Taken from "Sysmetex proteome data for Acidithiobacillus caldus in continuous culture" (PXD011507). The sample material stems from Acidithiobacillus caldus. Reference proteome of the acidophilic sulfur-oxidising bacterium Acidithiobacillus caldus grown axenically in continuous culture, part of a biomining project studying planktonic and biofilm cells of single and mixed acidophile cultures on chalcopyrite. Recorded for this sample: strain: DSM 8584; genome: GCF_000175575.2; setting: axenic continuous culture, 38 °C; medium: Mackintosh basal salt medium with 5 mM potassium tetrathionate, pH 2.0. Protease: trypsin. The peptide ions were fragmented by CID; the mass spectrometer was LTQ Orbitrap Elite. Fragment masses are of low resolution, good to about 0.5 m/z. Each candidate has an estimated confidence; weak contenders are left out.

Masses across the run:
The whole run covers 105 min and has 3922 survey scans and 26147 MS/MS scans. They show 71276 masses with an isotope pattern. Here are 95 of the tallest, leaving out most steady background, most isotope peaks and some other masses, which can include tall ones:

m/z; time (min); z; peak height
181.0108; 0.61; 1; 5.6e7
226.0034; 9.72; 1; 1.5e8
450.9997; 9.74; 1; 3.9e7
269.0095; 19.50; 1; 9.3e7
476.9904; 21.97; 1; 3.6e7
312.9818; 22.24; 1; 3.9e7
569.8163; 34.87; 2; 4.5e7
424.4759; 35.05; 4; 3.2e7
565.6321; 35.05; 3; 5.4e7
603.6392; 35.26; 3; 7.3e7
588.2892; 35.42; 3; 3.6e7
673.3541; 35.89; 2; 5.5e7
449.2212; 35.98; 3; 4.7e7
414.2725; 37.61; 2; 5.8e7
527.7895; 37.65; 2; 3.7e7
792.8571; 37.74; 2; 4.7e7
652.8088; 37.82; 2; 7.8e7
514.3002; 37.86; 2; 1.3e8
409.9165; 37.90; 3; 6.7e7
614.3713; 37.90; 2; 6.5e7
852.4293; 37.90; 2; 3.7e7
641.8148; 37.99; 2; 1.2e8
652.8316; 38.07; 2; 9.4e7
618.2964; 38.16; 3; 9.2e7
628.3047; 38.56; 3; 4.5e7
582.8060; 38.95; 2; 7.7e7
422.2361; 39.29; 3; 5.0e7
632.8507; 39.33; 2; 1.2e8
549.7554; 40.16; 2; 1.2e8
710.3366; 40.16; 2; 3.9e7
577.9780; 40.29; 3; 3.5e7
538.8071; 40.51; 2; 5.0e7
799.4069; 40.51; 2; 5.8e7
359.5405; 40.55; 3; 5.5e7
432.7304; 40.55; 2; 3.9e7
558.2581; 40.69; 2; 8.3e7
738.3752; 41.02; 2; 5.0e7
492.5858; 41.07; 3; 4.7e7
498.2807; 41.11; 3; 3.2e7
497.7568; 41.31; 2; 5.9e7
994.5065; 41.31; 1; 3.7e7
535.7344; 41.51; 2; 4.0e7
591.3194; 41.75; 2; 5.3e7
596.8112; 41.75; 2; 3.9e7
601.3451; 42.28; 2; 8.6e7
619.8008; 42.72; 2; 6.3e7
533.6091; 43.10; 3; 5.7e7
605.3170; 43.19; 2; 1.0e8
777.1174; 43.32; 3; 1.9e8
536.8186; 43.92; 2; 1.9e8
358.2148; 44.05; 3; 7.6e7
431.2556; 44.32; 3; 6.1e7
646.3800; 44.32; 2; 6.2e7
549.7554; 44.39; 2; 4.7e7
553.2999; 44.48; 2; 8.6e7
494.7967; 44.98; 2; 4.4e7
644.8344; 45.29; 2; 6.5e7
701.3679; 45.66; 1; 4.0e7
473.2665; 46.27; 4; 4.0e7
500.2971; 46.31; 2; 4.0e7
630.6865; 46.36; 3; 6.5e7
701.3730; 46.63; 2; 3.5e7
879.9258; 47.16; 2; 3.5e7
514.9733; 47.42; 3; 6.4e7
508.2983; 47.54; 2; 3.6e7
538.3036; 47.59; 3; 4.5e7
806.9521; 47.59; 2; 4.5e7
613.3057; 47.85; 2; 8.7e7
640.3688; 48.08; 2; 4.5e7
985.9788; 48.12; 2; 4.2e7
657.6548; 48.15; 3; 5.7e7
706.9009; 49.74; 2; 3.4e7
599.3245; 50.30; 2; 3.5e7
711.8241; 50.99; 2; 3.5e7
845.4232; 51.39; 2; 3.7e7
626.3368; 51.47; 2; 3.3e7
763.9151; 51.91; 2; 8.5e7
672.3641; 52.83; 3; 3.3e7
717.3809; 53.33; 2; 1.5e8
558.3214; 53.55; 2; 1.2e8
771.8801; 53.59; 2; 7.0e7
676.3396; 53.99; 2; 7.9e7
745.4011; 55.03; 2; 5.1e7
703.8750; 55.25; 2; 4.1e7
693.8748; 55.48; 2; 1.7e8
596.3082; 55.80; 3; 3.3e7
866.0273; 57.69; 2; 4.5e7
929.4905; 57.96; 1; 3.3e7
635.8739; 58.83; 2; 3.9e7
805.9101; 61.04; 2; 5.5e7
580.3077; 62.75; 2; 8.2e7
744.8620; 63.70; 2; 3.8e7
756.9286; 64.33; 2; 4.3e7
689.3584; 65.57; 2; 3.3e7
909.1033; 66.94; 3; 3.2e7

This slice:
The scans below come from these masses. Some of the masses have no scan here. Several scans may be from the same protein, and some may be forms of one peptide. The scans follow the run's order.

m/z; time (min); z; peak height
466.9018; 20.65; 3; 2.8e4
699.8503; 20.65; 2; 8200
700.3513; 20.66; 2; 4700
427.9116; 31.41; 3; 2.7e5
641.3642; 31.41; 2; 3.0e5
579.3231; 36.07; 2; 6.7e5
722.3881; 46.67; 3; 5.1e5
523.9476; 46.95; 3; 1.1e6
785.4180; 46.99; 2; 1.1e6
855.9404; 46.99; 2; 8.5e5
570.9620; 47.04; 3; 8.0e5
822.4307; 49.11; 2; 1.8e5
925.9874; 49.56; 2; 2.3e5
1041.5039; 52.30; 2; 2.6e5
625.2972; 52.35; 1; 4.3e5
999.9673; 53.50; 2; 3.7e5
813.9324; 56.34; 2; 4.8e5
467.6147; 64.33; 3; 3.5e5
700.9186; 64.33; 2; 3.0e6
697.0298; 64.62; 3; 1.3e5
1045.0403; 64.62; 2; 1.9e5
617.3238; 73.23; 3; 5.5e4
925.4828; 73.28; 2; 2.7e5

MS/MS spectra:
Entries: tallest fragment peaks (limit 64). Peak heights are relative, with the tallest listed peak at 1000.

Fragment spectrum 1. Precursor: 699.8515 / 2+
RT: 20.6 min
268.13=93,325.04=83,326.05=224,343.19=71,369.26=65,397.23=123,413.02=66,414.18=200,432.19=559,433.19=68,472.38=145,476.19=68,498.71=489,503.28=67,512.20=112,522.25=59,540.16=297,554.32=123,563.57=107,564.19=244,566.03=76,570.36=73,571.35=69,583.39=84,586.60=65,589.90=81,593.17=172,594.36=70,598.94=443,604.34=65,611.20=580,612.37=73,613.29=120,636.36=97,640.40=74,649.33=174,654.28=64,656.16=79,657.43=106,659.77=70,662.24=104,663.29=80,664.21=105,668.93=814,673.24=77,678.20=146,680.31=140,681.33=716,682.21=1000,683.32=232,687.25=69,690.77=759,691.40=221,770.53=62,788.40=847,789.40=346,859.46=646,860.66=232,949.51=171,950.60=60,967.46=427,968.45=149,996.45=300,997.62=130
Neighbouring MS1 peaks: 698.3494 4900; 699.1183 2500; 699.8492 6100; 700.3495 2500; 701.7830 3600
Interpretation: TTAEHASPTAPTSK
Conf.: 0.99
Protein: Efflux transporter periplasmic adaptor subunit (BAE30_07100, A0A1E7YWA9)
Matched peaks:
414.18	y4-H2O
432.19	y4
433.19	y4 isotope
498.71	y10(2+)
503.28	y5
512.20	a5
522.25	b5-H2O
540.16	b5
589.90	y12-H2O(2+)
593.17	b6-H2O
594.36	b6-H2O isotope
598.94	y12(2+)
604.34	y6
611.20	b6
612.37	b6 isotope
649.33	y13(2+)
680.31	b7-H2O
690.77	parent-H2O(2+)
788.40	y8
789.40	y8 isotope
859.46	y9
860.66	y9 isotope
967.46	b10
968.45	b10 isotope
996.45	y10
997.62	y10 isotope

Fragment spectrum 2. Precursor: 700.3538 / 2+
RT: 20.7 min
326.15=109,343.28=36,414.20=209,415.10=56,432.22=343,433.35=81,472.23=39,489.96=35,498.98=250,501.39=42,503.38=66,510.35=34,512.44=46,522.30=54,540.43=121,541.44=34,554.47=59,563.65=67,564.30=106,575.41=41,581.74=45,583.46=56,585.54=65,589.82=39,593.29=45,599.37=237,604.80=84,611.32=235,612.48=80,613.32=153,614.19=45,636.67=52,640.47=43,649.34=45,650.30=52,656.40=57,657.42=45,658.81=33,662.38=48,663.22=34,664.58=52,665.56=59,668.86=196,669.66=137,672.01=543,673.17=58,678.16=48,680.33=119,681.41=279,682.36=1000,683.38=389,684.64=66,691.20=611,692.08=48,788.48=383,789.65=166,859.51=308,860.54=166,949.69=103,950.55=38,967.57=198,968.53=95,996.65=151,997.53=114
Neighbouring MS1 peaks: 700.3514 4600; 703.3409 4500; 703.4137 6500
Interpretation: TTAEHASPTAPTSK via the M+1 peak
Conf.: 0.99
Protein: Efflux transporter periplasmic adaptor subunit (BAE30_07100, A0A1E7YWA9)
Matched peaks:
414.20	y4-H2O
415.10	y4-H2O isotope
432.22	y4
433.35	y4 isotope
498.98	y10(2+)
503.38	y5
512.44	a5
522.30	b5-H2O
540.43	b5
541.44	b5 isotope
593.29	b6-H2O
611.32	b6
612.48	b6 isotope
680.33	b7-H2O
691.20	parent-H2O(2+)
788.48	y8
789.65	y8 isotope
859.51	y9
860.54	y9 isotope
967.57	b10
968.53	b10 isotope
996.65	y10
997.53	y10 isotope

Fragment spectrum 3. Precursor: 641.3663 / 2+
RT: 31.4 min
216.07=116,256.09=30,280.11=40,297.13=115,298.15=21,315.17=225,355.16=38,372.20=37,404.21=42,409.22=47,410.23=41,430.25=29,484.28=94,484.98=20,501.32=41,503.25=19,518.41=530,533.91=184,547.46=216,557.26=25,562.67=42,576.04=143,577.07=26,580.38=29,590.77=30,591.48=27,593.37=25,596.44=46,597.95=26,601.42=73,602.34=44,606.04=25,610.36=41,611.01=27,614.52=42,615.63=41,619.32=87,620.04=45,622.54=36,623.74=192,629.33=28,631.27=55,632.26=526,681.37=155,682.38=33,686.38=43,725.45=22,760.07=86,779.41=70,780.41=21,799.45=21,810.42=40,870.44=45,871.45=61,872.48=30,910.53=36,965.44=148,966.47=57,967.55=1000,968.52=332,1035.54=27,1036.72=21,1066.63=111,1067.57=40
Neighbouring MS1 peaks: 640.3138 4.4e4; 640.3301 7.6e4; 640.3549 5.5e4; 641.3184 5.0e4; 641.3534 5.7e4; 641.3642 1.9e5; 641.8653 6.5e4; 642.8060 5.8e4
Interpretation: SKVPALEANPQK
Conf.: 0.99
Protein: Small ribosomal subunit protein uS12 (rpsL, A0A1E7YY70)
Matched peaks:
216.07	b2
297.13	b3-H2O
315.17	b3
372.20	y3
484.28	y9(2+)
533.91	y10(2+)
557.26	y5
596.44	b6
597.95	y11(2+)
632.26	parent-H2O(2+)
686.38	y6
725.45	b7
779.41	b8-NH3
780.41	b8-NH3 isotope
799.45	y7
870.44	y8
910.53	b9
967.55	y9
968.52	y9 isotope
1066.63	y10
1067.57	y10 isotope

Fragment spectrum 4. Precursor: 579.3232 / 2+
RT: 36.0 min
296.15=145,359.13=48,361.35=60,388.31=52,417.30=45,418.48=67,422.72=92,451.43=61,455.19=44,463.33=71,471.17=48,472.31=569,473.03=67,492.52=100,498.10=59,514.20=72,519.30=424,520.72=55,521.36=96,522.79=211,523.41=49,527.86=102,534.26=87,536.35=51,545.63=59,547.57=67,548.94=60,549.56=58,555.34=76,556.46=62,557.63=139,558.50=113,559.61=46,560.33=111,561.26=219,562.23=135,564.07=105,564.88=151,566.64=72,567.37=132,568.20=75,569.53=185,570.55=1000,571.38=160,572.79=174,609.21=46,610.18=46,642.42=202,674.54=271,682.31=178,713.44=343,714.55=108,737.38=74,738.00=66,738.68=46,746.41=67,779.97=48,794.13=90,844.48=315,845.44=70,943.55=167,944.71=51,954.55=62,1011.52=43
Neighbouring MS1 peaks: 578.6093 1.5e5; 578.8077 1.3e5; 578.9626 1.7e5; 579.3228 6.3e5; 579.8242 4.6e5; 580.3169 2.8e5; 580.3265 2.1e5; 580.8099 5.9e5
Interpretation: LTVMASHTLGK
Conf.: 0.99
Protein: Oxidoreductase (BAE27_02960, A0A1E7YQ50)
Matched peaks:
296.15	b3-H2O
417.30	a4
418.48	y4
422.72	y8(2+)
472.31	y9(2+)
522.79	y10(2+)
555.34	y5
570.55	parent-H2O(2+)
642.42	y6
713.44	y7
714.55	y7 isotope
844.48	y8
845.44	y8 isotope
943.55	y9
944.71	y9 isotope
954.55	b9
1011.52	b10

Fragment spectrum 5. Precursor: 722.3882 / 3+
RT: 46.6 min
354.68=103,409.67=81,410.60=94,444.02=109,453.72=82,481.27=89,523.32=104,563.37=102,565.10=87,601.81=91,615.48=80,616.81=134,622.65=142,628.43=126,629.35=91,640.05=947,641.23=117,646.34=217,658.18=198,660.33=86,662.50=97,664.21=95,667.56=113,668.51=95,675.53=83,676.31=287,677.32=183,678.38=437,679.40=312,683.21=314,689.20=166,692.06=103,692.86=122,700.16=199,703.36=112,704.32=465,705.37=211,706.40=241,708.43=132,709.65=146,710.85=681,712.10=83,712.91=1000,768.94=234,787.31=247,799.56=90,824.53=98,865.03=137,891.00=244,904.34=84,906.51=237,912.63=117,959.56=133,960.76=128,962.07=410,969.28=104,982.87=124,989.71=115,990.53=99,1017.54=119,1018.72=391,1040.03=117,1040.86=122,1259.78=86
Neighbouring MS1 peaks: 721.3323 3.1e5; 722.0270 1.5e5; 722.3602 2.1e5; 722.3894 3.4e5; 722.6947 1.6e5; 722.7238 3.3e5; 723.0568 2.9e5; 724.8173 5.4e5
Interpretation: unassigned

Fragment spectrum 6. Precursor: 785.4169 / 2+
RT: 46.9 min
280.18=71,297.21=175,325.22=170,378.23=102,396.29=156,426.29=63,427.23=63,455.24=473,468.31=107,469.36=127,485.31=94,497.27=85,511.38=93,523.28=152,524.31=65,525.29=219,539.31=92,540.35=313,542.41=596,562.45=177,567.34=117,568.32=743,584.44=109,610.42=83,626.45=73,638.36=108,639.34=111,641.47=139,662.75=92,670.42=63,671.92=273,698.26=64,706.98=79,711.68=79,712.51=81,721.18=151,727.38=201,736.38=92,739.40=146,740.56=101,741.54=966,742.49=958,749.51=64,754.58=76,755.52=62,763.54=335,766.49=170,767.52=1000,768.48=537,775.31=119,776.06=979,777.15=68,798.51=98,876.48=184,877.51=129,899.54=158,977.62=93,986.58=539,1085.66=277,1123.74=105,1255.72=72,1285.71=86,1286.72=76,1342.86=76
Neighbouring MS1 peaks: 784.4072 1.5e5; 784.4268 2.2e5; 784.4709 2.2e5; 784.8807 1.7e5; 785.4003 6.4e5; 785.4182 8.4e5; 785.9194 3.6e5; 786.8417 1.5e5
Interpretation: NLSGLVSTATDNIHK
Conf.: 0.99
Protein: Methyl-accepting transducer domain-containing protein (BAE27_03850, A0A1E7YPW1)
Matched peaks:
297.21	b3-H2O
468.31	b5-NH3
485.31	b5
511.38	y4
567.34	b6-NH3
584.44	b6
626.45	y5
671.92	y13(2+)
712.51	b14(2+)
727.38	y6
754.58	b8-H2O
776.06	parent-H2O(2+)
798.51	y7
899.54	y8
986.58	y9
1085.66	y10
1255.72	y12
1342.86	y13

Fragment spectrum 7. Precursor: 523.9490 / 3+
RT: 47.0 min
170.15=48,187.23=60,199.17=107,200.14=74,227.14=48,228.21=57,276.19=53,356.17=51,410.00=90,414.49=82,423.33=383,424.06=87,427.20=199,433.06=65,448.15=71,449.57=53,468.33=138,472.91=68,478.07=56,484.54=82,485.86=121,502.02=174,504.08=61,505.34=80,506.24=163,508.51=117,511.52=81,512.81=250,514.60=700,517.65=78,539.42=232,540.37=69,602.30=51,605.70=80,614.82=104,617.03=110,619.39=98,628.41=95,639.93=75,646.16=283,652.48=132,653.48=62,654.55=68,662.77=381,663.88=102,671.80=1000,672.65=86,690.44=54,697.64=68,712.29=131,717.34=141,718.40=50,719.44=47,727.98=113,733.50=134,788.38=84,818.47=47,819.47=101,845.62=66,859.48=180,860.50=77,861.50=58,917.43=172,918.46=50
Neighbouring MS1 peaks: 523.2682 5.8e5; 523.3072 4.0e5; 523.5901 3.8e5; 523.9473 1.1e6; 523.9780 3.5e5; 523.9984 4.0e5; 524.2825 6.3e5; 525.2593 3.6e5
The same neutral mass as scan 6, in a different charge state and at about the same time. The peaks in common include scan 6's b14(2+), y4 and y13(2+).
Interpretation: NLSGLVSTATDNIHK
Conf.: 0.98
Protein: Methyl-accepting transducer domain-containing protein (BAE27_03850, A0A1E7YPW1)
Matched peaks:
199.17	y3(2+)
228.21	b2
468.33	b5-NH3
472.91	b10(2+)
511.52	y4
628.41	y12(2+)
662.77	y13-H2O(2+)
671.80	y13(2+)
712.29	b14(2+)

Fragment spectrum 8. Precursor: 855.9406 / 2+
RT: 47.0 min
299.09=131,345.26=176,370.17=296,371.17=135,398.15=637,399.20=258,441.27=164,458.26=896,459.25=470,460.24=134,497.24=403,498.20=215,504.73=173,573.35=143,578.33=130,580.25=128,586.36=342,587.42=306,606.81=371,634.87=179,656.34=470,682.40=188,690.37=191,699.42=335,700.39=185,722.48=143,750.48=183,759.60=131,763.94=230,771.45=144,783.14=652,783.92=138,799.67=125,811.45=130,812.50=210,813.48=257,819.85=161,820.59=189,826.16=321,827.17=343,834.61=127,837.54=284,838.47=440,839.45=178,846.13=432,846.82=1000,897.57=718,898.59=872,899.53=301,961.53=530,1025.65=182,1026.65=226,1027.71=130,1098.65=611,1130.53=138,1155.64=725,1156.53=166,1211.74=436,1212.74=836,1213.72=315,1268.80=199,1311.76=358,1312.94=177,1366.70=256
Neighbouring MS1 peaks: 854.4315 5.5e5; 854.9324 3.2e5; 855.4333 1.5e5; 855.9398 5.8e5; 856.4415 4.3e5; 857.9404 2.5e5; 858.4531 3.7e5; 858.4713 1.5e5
Interpretation: LAEELGHDSSVLN[Deamidated]AVR
Conf.: 0.98
Protein: Methyl-accepting transducer domain-containing protein (BAE27_03850, A0A1E7YPW1)
Matched peaks:
345.26	y3
573.35	y5
578.33	y11(2+)
634.87	y12(2+)
699.42	y13(2+)
722.48	a7
750.48	b7
759.60	y7
763.94	y14(2+)
799.67	y15(2+)
846.82	parent-H2O(2+)
961.53	y9
1098.65	y10
1155.64	y11
1156.53	y11 isotope
1268.80	y12
1366.70	b13

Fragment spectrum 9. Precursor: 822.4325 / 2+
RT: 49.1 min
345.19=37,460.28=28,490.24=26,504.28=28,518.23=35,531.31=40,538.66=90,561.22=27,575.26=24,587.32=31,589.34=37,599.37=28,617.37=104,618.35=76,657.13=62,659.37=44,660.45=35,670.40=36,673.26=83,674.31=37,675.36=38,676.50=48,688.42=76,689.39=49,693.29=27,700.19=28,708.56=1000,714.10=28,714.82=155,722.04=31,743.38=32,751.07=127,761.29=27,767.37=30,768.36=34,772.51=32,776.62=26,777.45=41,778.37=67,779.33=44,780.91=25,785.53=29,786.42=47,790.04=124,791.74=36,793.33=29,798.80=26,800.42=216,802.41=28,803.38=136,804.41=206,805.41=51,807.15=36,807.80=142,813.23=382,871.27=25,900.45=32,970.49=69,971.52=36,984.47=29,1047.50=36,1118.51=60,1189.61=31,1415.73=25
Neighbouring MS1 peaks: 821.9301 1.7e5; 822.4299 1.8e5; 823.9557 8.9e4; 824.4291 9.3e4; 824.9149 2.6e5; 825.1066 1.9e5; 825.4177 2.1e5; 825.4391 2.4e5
Interpretation: LNPEAAM[Oxidation]QLQAELAK via the M+1 peak
Conf.: 0.99
Protein: Tetratricopeptide repeat protein (BAE27_08460, A0A1E7Z0I5)
Matched peaks:
460.28	y4
531.31	y5
659.37	y6
708.56	y13(2+)
743.38	b7
772.51	y7
813.23	parent-H2O(2+)
871.27	b8
900.45	y8
984.47	b9
1047.50	y9
1118.51	y10
1189.61	y11
1415.73	y13

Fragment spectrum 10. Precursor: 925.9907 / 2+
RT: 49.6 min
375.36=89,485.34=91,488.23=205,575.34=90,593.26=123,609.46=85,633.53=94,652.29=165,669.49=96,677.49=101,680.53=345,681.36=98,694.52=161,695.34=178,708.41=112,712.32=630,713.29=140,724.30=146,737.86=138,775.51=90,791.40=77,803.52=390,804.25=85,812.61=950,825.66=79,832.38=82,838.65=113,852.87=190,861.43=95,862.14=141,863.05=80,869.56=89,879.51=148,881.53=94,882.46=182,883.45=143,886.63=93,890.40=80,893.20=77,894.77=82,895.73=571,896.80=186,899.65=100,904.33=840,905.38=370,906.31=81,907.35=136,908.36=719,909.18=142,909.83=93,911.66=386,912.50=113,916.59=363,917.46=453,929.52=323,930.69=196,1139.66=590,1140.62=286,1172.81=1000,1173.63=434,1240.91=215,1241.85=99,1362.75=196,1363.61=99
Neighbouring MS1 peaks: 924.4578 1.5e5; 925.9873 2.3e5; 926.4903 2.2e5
Interpretation: [Carbamyl]-PSPASQTPIPGAANSLATK
Conf.: 0.30
Protein: Oxidoreductase (BAE27_02960, A0A1E7YQ50), if the peptide is right
Matched peaks:
593.26	b6-H2O
633.53	y6
695.34	b7-NH3
712.32	b7
713.29	b7 isotope
775.51	y8
791.40	b8-H2O
812.61	y17(2+)
832.38	y9
917.46	parent-H2O(2+)
929.52	y10
930.69	y10 isotope
1139.66	y12
1140.62	y12 isotope
1240.91	y13
1241.85	y13 isotope

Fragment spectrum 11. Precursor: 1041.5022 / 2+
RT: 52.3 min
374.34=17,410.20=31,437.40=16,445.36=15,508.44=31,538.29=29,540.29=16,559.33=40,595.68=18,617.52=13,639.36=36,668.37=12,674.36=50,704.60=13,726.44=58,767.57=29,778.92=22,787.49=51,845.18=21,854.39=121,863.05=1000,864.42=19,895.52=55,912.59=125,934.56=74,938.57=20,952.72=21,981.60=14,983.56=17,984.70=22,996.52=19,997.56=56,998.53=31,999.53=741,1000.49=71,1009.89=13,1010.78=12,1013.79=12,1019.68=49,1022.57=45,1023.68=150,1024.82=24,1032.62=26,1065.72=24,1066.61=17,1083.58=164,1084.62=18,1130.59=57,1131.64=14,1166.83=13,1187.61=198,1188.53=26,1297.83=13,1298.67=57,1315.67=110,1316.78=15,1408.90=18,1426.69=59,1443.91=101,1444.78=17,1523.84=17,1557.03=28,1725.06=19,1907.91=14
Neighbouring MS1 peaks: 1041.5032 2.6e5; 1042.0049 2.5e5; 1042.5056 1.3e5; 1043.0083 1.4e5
Interpretation: EEVPALQQGMPDLDNAAQR
Conf.: 0.99
Protein: Oxidoreductase (BAE27_02960, A0A1E7YQ50)
Matched peaks:
445.36	y4
508.44	b5-H2O
559.33	y5
639.36	b6
674.36	y6
767.57	b7
778.92	y14(2+)
787.49	y7
854.39	y16-H2O(2+) or y16-NH3(2+)
863.05	y16(2+)
895.52	b8
912.59	y17(2+)
934.56	b9-H2O
952.72	b9
999.53	y9
1000.49	y9 isotope
1032.62	parent-H2O(2+)
1083.58	b10
1084.62	b10 isotope
1130.59	y10
1131.64	y10 isotope
1187.61	y11
1188.53	y11 isotope
1298.67	y12-NH3
1315.67	y12
1316.78	y12 isotope
1426.69	y13-NH3
1443.91	y13
1444.78	y13 isotope
1907.91	b18

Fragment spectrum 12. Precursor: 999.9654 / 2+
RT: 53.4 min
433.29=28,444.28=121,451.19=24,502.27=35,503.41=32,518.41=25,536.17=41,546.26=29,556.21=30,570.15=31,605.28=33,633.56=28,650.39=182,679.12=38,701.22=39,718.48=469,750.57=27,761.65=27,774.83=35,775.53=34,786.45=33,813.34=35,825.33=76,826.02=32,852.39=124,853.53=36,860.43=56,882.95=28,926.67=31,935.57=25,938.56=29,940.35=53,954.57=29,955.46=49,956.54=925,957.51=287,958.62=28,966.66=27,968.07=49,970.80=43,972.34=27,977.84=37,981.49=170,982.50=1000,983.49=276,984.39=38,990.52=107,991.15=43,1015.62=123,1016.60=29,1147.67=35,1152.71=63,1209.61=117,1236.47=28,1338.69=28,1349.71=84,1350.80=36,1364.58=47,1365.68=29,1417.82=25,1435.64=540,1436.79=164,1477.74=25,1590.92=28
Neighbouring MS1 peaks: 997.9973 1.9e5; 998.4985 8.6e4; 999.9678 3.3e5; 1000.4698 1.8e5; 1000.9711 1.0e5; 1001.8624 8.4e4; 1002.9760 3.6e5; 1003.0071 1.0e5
Interpretation: FSDTLPEGHYSDFLNTR
Conf.: 0.99
Protein: Oxidoreductase (BAE27_02960, A0A1E7YQ50)
Matched peaks:
433.29	b4-H2O
451.19	b4
536.17	a5
546.26	b5-H2O
605.28	y10(2+)
650.39	y5
718.48	y12(2+)
852.39	y7
853.53	y7 isotope
882.95	y15(2+)
926.67	y16(2+)
956.54	a9
991.15	parent-H2O(2+)
1015.62	y8
1016.60	y8 isotope
1147.67	b10
1152.71	y9
1209.61	y10
1338.69	y11
1349.71	b12
1350.80	b12 isotope
1417.82	y12-H2O
1435.64	y12
1436.79	y12 isotope

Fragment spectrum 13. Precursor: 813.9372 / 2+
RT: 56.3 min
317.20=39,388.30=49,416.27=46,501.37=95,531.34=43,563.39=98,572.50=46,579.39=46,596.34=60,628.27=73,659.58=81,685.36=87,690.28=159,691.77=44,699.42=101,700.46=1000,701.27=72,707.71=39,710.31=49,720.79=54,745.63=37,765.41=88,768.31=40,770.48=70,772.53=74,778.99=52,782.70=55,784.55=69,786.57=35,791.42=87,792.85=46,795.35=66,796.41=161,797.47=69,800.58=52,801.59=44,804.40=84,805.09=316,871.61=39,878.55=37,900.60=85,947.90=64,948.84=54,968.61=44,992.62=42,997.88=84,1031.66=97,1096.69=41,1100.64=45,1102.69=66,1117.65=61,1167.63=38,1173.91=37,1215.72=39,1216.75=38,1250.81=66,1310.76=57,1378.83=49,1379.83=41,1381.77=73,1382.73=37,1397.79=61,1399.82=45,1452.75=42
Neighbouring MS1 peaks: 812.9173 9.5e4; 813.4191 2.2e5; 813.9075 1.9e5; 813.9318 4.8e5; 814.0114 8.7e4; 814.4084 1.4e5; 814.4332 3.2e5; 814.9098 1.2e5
Interpretation: LNPEAAMQLQAELAK
Conf.: 0.99
Protein: Tetratricopeptide repeat protein (BAE27_08460, A0A1E7Z0I5)
Matched peaks:
531.34	y5
579.39	b6-NH3
596.34	b6
659.58	y6
699.42	a7
700.46	y13(2+)
710.31	b7-NH3
772.53	y7
805.09	parent-H2O(2+)
900.60	y8
968.61	b9
1031.66	y9
1096.69	b10
1102.69	y10
1167.63	b11
1399.82	y13

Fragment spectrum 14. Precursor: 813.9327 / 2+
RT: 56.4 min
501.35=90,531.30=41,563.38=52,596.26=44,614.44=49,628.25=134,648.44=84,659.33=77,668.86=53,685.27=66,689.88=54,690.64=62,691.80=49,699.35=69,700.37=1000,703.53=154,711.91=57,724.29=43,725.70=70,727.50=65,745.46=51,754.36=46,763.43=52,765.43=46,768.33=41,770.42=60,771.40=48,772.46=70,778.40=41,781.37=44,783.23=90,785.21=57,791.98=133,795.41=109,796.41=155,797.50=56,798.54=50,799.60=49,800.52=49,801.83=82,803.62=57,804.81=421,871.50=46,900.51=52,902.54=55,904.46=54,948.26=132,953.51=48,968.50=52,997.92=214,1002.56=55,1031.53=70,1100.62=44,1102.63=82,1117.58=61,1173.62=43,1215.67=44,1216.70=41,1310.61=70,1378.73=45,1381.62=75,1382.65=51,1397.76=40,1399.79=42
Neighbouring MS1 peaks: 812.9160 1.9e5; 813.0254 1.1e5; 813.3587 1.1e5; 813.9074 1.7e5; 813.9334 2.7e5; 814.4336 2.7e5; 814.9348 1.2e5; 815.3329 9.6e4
Same precursor as scan 13 and at about the same time. Recurring here: that scan's y5, y6, y7, y8, y9, y10, y13 and y13(2+).
Interpretation: LNPEAAMQLQAELAK
Conf.: 0.99
Protein: Tetratricopeptide repeat protein (BAE27_08460, A0A1E7Z0I5)
Matched peaks:
531.30	y5
596.26	b6
659.33	y6
699.35	a7
700.37	y13(2+)
727.50	b7
754.36	y7-H2O
772.46	y7
804.81	parent-H2O(2+)
900.51	y8
968.50	b9
1031.53	y9
1102.63	y10
1173.62	y11
1399.79	y13

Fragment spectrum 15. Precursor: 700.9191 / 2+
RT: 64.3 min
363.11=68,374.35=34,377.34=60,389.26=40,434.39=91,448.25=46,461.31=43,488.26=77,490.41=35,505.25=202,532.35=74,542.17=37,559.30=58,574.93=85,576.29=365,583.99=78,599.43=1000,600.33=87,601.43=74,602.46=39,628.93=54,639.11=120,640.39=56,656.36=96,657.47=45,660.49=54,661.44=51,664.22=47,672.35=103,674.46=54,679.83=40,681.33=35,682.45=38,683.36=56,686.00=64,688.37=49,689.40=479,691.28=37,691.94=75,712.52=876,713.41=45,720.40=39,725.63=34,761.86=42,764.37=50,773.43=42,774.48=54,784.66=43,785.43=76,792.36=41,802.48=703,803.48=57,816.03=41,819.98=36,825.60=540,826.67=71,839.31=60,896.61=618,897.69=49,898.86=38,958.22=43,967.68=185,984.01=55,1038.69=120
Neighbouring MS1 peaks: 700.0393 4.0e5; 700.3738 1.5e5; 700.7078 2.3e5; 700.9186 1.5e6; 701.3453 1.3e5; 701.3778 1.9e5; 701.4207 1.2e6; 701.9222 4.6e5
Interpretation: YAQAAALIPILTR
Conf.: 0.99
Protein: Tetratricopeptide repeat protein (BAE27_08460, A0A1E7Z0I5)
Matched peaks:
363.11	b3
389.26	y3
434.39	b4
488.26	b5-NH3
505.25	b5
559.30	b6-NH3
574.93	y11-H2O(2+)
576.29	b6
599.43	y5
600.33	y5 isotope
672.35	b7-NH3
689.40	b7
712.52	y6
713.41	y6 isotope
774.48	a8
785.43	b8-NH3
802.48	b8
803.48	b8 isotope
825.60	y7
826.67	y7 isotope
896.61	y8
897.69	y8 isotope
967.68	y9
1038.69	y10

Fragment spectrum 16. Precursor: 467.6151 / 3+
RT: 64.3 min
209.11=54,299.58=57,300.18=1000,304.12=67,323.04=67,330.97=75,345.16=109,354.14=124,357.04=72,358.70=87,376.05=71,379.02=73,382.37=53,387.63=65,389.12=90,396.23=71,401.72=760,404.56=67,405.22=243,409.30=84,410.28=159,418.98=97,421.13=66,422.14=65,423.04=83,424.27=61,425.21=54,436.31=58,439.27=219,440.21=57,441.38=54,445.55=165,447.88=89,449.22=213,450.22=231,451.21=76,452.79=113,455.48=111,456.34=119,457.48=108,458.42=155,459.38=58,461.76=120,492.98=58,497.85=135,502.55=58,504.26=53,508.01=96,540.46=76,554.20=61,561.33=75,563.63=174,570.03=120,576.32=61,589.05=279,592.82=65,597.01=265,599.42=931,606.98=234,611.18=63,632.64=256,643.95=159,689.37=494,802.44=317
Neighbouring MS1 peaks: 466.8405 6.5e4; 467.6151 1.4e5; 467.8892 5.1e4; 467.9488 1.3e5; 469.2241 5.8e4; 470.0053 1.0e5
The same neutral mass as scan 15, in a different charge state and at about the same time. Shared peaks include that scan's b6, b7, b8, y3 and y5.
Interpretation: YAQAAALIPILTR
Conf.: 0.99
Protein: Tetratricopeptide repeat protein (BAE27_08460, A0A1E7Z0I5)
Matched peaks:
300.18	y5(2+)
345.16	b7(2+) or b3-H2O
389.12	y3
401.72	b8(2+)
449.22	y8(2+)
450.22	b9(2+)
461.76	parent-H2O(3+)
497.85	b10-H2O(2+)
563.63	b11(2+)
576.32	b6
599.42	y5
689.37	b7
802.44	b8

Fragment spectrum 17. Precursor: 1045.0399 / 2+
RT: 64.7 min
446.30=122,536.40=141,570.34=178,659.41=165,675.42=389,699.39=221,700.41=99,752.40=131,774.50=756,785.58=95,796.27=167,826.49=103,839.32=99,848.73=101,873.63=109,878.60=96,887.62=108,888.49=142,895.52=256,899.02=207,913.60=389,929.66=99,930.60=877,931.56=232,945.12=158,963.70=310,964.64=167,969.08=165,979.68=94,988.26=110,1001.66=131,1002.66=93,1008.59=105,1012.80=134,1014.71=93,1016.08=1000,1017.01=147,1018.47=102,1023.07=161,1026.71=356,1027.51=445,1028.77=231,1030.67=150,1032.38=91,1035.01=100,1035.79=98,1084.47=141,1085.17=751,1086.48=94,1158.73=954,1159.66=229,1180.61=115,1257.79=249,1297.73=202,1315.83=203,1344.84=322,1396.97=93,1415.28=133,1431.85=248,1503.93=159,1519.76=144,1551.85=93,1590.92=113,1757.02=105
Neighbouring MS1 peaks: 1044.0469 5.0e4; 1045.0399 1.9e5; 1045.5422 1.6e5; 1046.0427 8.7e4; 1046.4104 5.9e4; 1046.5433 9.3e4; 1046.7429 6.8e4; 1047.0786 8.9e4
Interpretation: TVLSEQSSVIDGVVNDLGEK
Conf.: 0.99
Protein: Methyl-accepting transducer domain-containing protein (BAE27_03850, A0A1E7YPW1)
Matched peaks:
446.30	y4
675.42	y6
774.50	y7
873.63	y8
888.49	y17(2+)
913.60	b9-H2O
930.60	y9
931.56	b9
945.12	y18(2+)
1026.71	b10-H2O
1158.73	y11
1257.79	y12
1297.73	b13-H2O
1315.83	b13
1344.84	y13
1431.85	y14
1757.02	b17

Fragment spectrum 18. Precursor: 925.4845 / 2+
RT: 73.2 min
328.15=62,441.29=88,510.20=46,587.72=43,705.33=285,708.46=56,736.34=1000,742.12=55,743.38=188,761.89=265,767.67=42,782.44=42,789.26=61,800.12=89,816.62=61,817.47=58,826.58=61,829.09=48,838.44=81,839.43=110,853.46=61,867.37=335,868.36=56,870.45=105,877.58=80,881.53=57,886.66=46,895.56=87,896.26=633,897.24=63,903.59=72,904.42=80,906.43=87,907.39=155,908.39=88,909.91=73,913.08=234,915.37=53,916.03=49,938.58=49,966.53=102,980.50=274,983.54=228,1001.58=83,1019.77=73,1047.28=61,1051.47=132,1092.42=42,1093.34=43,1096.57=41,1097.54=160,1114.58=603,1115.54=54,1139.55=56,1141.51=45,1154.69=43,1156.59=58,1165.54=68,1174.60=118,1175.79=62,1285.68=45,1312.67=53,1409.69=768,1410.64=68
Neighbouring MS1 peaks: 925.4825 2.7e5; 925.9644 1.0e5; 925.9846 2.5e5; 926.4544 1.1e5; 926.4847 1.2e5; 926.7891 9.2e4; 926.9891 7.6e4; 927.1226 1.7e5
Interpretation: VVELPFNALMPEAYTR
Conf.: 0.99
Protein: Oxidoreductase (BAE27_02960, A0A1E7YQ50)
Matched peaks:
328.15	b3
441.29	b4
510.20	y4
705.33	y12(2+)
736.34	y6
761.89	y13(2+)
782.44	b7-NH3
826.58	y14(2+)
853.46	b8-NH3
867.37	y7
868.36	y7 isotope
870.45	b8
966.53	b9-NH3
980.50	y8
983.54	b9
1051.47	y9
1096.57	b10-H2O
1097.54	b10-NH3
1114.58	b10
1115.54	b10 isotope
1165.54	y10
1409.69	y12
1410.64	y12 isotope

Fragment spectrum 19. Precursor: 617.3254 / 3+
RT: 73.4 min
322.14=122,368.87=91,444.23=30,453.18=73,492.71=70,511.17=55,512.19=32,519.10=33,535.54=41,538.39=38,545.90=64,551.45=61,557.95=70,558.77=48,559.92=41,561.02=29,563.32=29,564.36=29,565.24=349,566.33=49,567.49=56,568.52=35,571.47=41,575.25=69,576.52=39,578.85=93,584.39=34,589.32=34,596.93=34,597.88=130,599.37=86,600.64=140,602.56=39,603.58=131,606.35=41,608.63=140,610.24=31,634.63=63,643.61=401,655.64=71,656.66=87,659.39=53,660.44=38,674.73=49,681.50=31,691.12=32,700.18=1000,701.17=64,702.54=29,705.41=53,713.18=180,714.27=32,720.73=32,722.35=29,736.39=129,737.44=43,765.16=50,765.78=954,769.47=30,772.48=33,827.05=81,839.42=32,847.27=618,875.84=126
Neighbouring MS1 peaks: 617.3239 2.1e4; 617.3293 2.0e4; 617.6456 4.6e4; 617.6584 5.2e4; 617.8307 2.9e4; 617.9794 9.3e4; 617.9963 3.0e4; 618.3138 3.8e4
Interpretation: VVELPFNALMPEAYTR
Conf.: 0.90
Protein: Oxidoreductase (BAE27_02960, A0A1E7YQ50)
Matched peaks:
368.87	y6(2+)
538.39	b5
656.66	y11(2+)
736.39	y6
737.44	y6 isotope
875.84	y15(2+)

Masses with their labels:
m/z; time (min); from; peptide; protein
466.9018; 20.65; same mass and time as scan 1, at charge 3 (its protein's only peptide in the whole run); TTAEHASPTAPTSK; Efflux transporter periplasmic adaptor subunit (A0A1E7YWA9) (rests on one peptide)
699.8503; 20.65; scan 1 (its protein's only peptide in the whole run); TTAEHASPTAPTSK; Efflux transporter periplasmic adaptor subunit (A0A1E7YWA9) (rests on one peptide)
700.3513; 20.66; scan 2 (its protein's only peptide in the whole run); TTAEHASPTAPTSK via the M+1 peak; Efflux transporter periplasmic adaptor subunit (A0A1E7YWA9) (rests on one peptide)
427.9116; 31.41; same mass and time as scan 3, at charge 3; SKVPALEANPQK; rpsL
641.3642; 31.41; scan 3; SKVPALEANPQK; rpsL
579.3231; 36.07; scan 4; LTVMASHTLGK; Oxidoreductase (A0A1E7YQ50)
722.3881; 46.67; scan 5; unknown; -
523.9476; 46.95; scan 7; NLSGLVSTATDNIHK; Methyl-accepting transducer domain-containing protein (A0A1E7YPW1)
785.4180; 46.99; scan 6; NLSGLVSTATDNIHK; Methyl-accepting transducer domain-containing protein (A0A1E7YPW1)
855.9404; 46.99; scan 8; LAEELGHDSSVLN[Deamidated]AVR; Methyl-accepting transducer domain-containing protein (A0A1E7YPW1)
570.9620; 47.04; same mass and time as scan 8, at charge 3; LAEELGHDSSVLN[Deamidated]AVR; Methyl-accepting transducer domain-containing protein (A0A1E7YPW1)
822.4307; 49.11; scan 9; LNPEAAM[Oxidation]QLQAELAK via the M+1 peak; Tetratricopeptide repeat protein (A0A1E7Z0I5)
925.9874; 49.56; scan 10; [Carbamyl]-PSPASQTPIPGAANSLATK (only a guess); Oxidoreductase (A0A1E7YQ50), if the peptide is right
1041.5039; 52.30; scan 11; EEVPALQQGMPDLDNAAQR; Oxidoreductase (A0A1E7YQ50)
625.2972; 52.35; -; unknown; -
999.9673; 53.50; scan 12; FSDTLPEGHYSDFLNTR; Oxidoreductase (A0A1E7YQ50)
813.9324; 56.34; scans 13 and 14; LNPEAAMQLQAELAK; Tetratricopeptide repeat protein (A0A1E7Z0I5)
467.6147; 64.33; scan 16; YAQAAALIPILTR; Tetratricopeptide repeat protein (A0A1E7Z0I5)
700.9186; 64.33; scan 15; YAQAAALIPILTR; Tetratricopeptide repeat protein (A0A1E7Z0I5)
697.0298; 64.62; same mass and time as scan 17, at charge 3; TVLSEQSSVIDGVVNDLGEK; Methyl-accepting transducer domain-containing protein (A0A1E7YPW1)
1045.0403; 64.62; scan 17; TVLSEQSSVIDGVVNDLGEK; Methyl-accepting transducer domain-containing protein (A0A1E7YPW1)
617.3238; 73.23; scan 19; VVELPFNALMPEAYTR; Oxidoreductase (A0A1E7YQ50)
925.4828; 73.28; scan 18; VVELPFNALMPEAYTR; Oxidoreductase (A0A1E7YQ50)

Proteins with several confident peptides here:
- Scans 4, 11, 12, 18 and 19: 4 peptides of Oxidoreductase (BAE27_02960, A0A1E7YQ50). These scans cover residues 26-42, 262-277, 299-309 and 315-333 of its 382 residues. Scan 10 may belong here too.
- Scans 6, 7, 8 and 17: 3 peptides of Methyl-accepting transducer domain-containing protein (BAE27_03850, A0A1E7YPW1). These scans cover residues 30-45, 161-175 and 192-211 of its 337 residues.
- Scans 9, 13, 14, 15 and 16: 2 peptides of Tetratricopeptide repeat protein (BAE27_08460, A0A1E7Z0I5). These scans cover residues 169-196 of its 196 residues.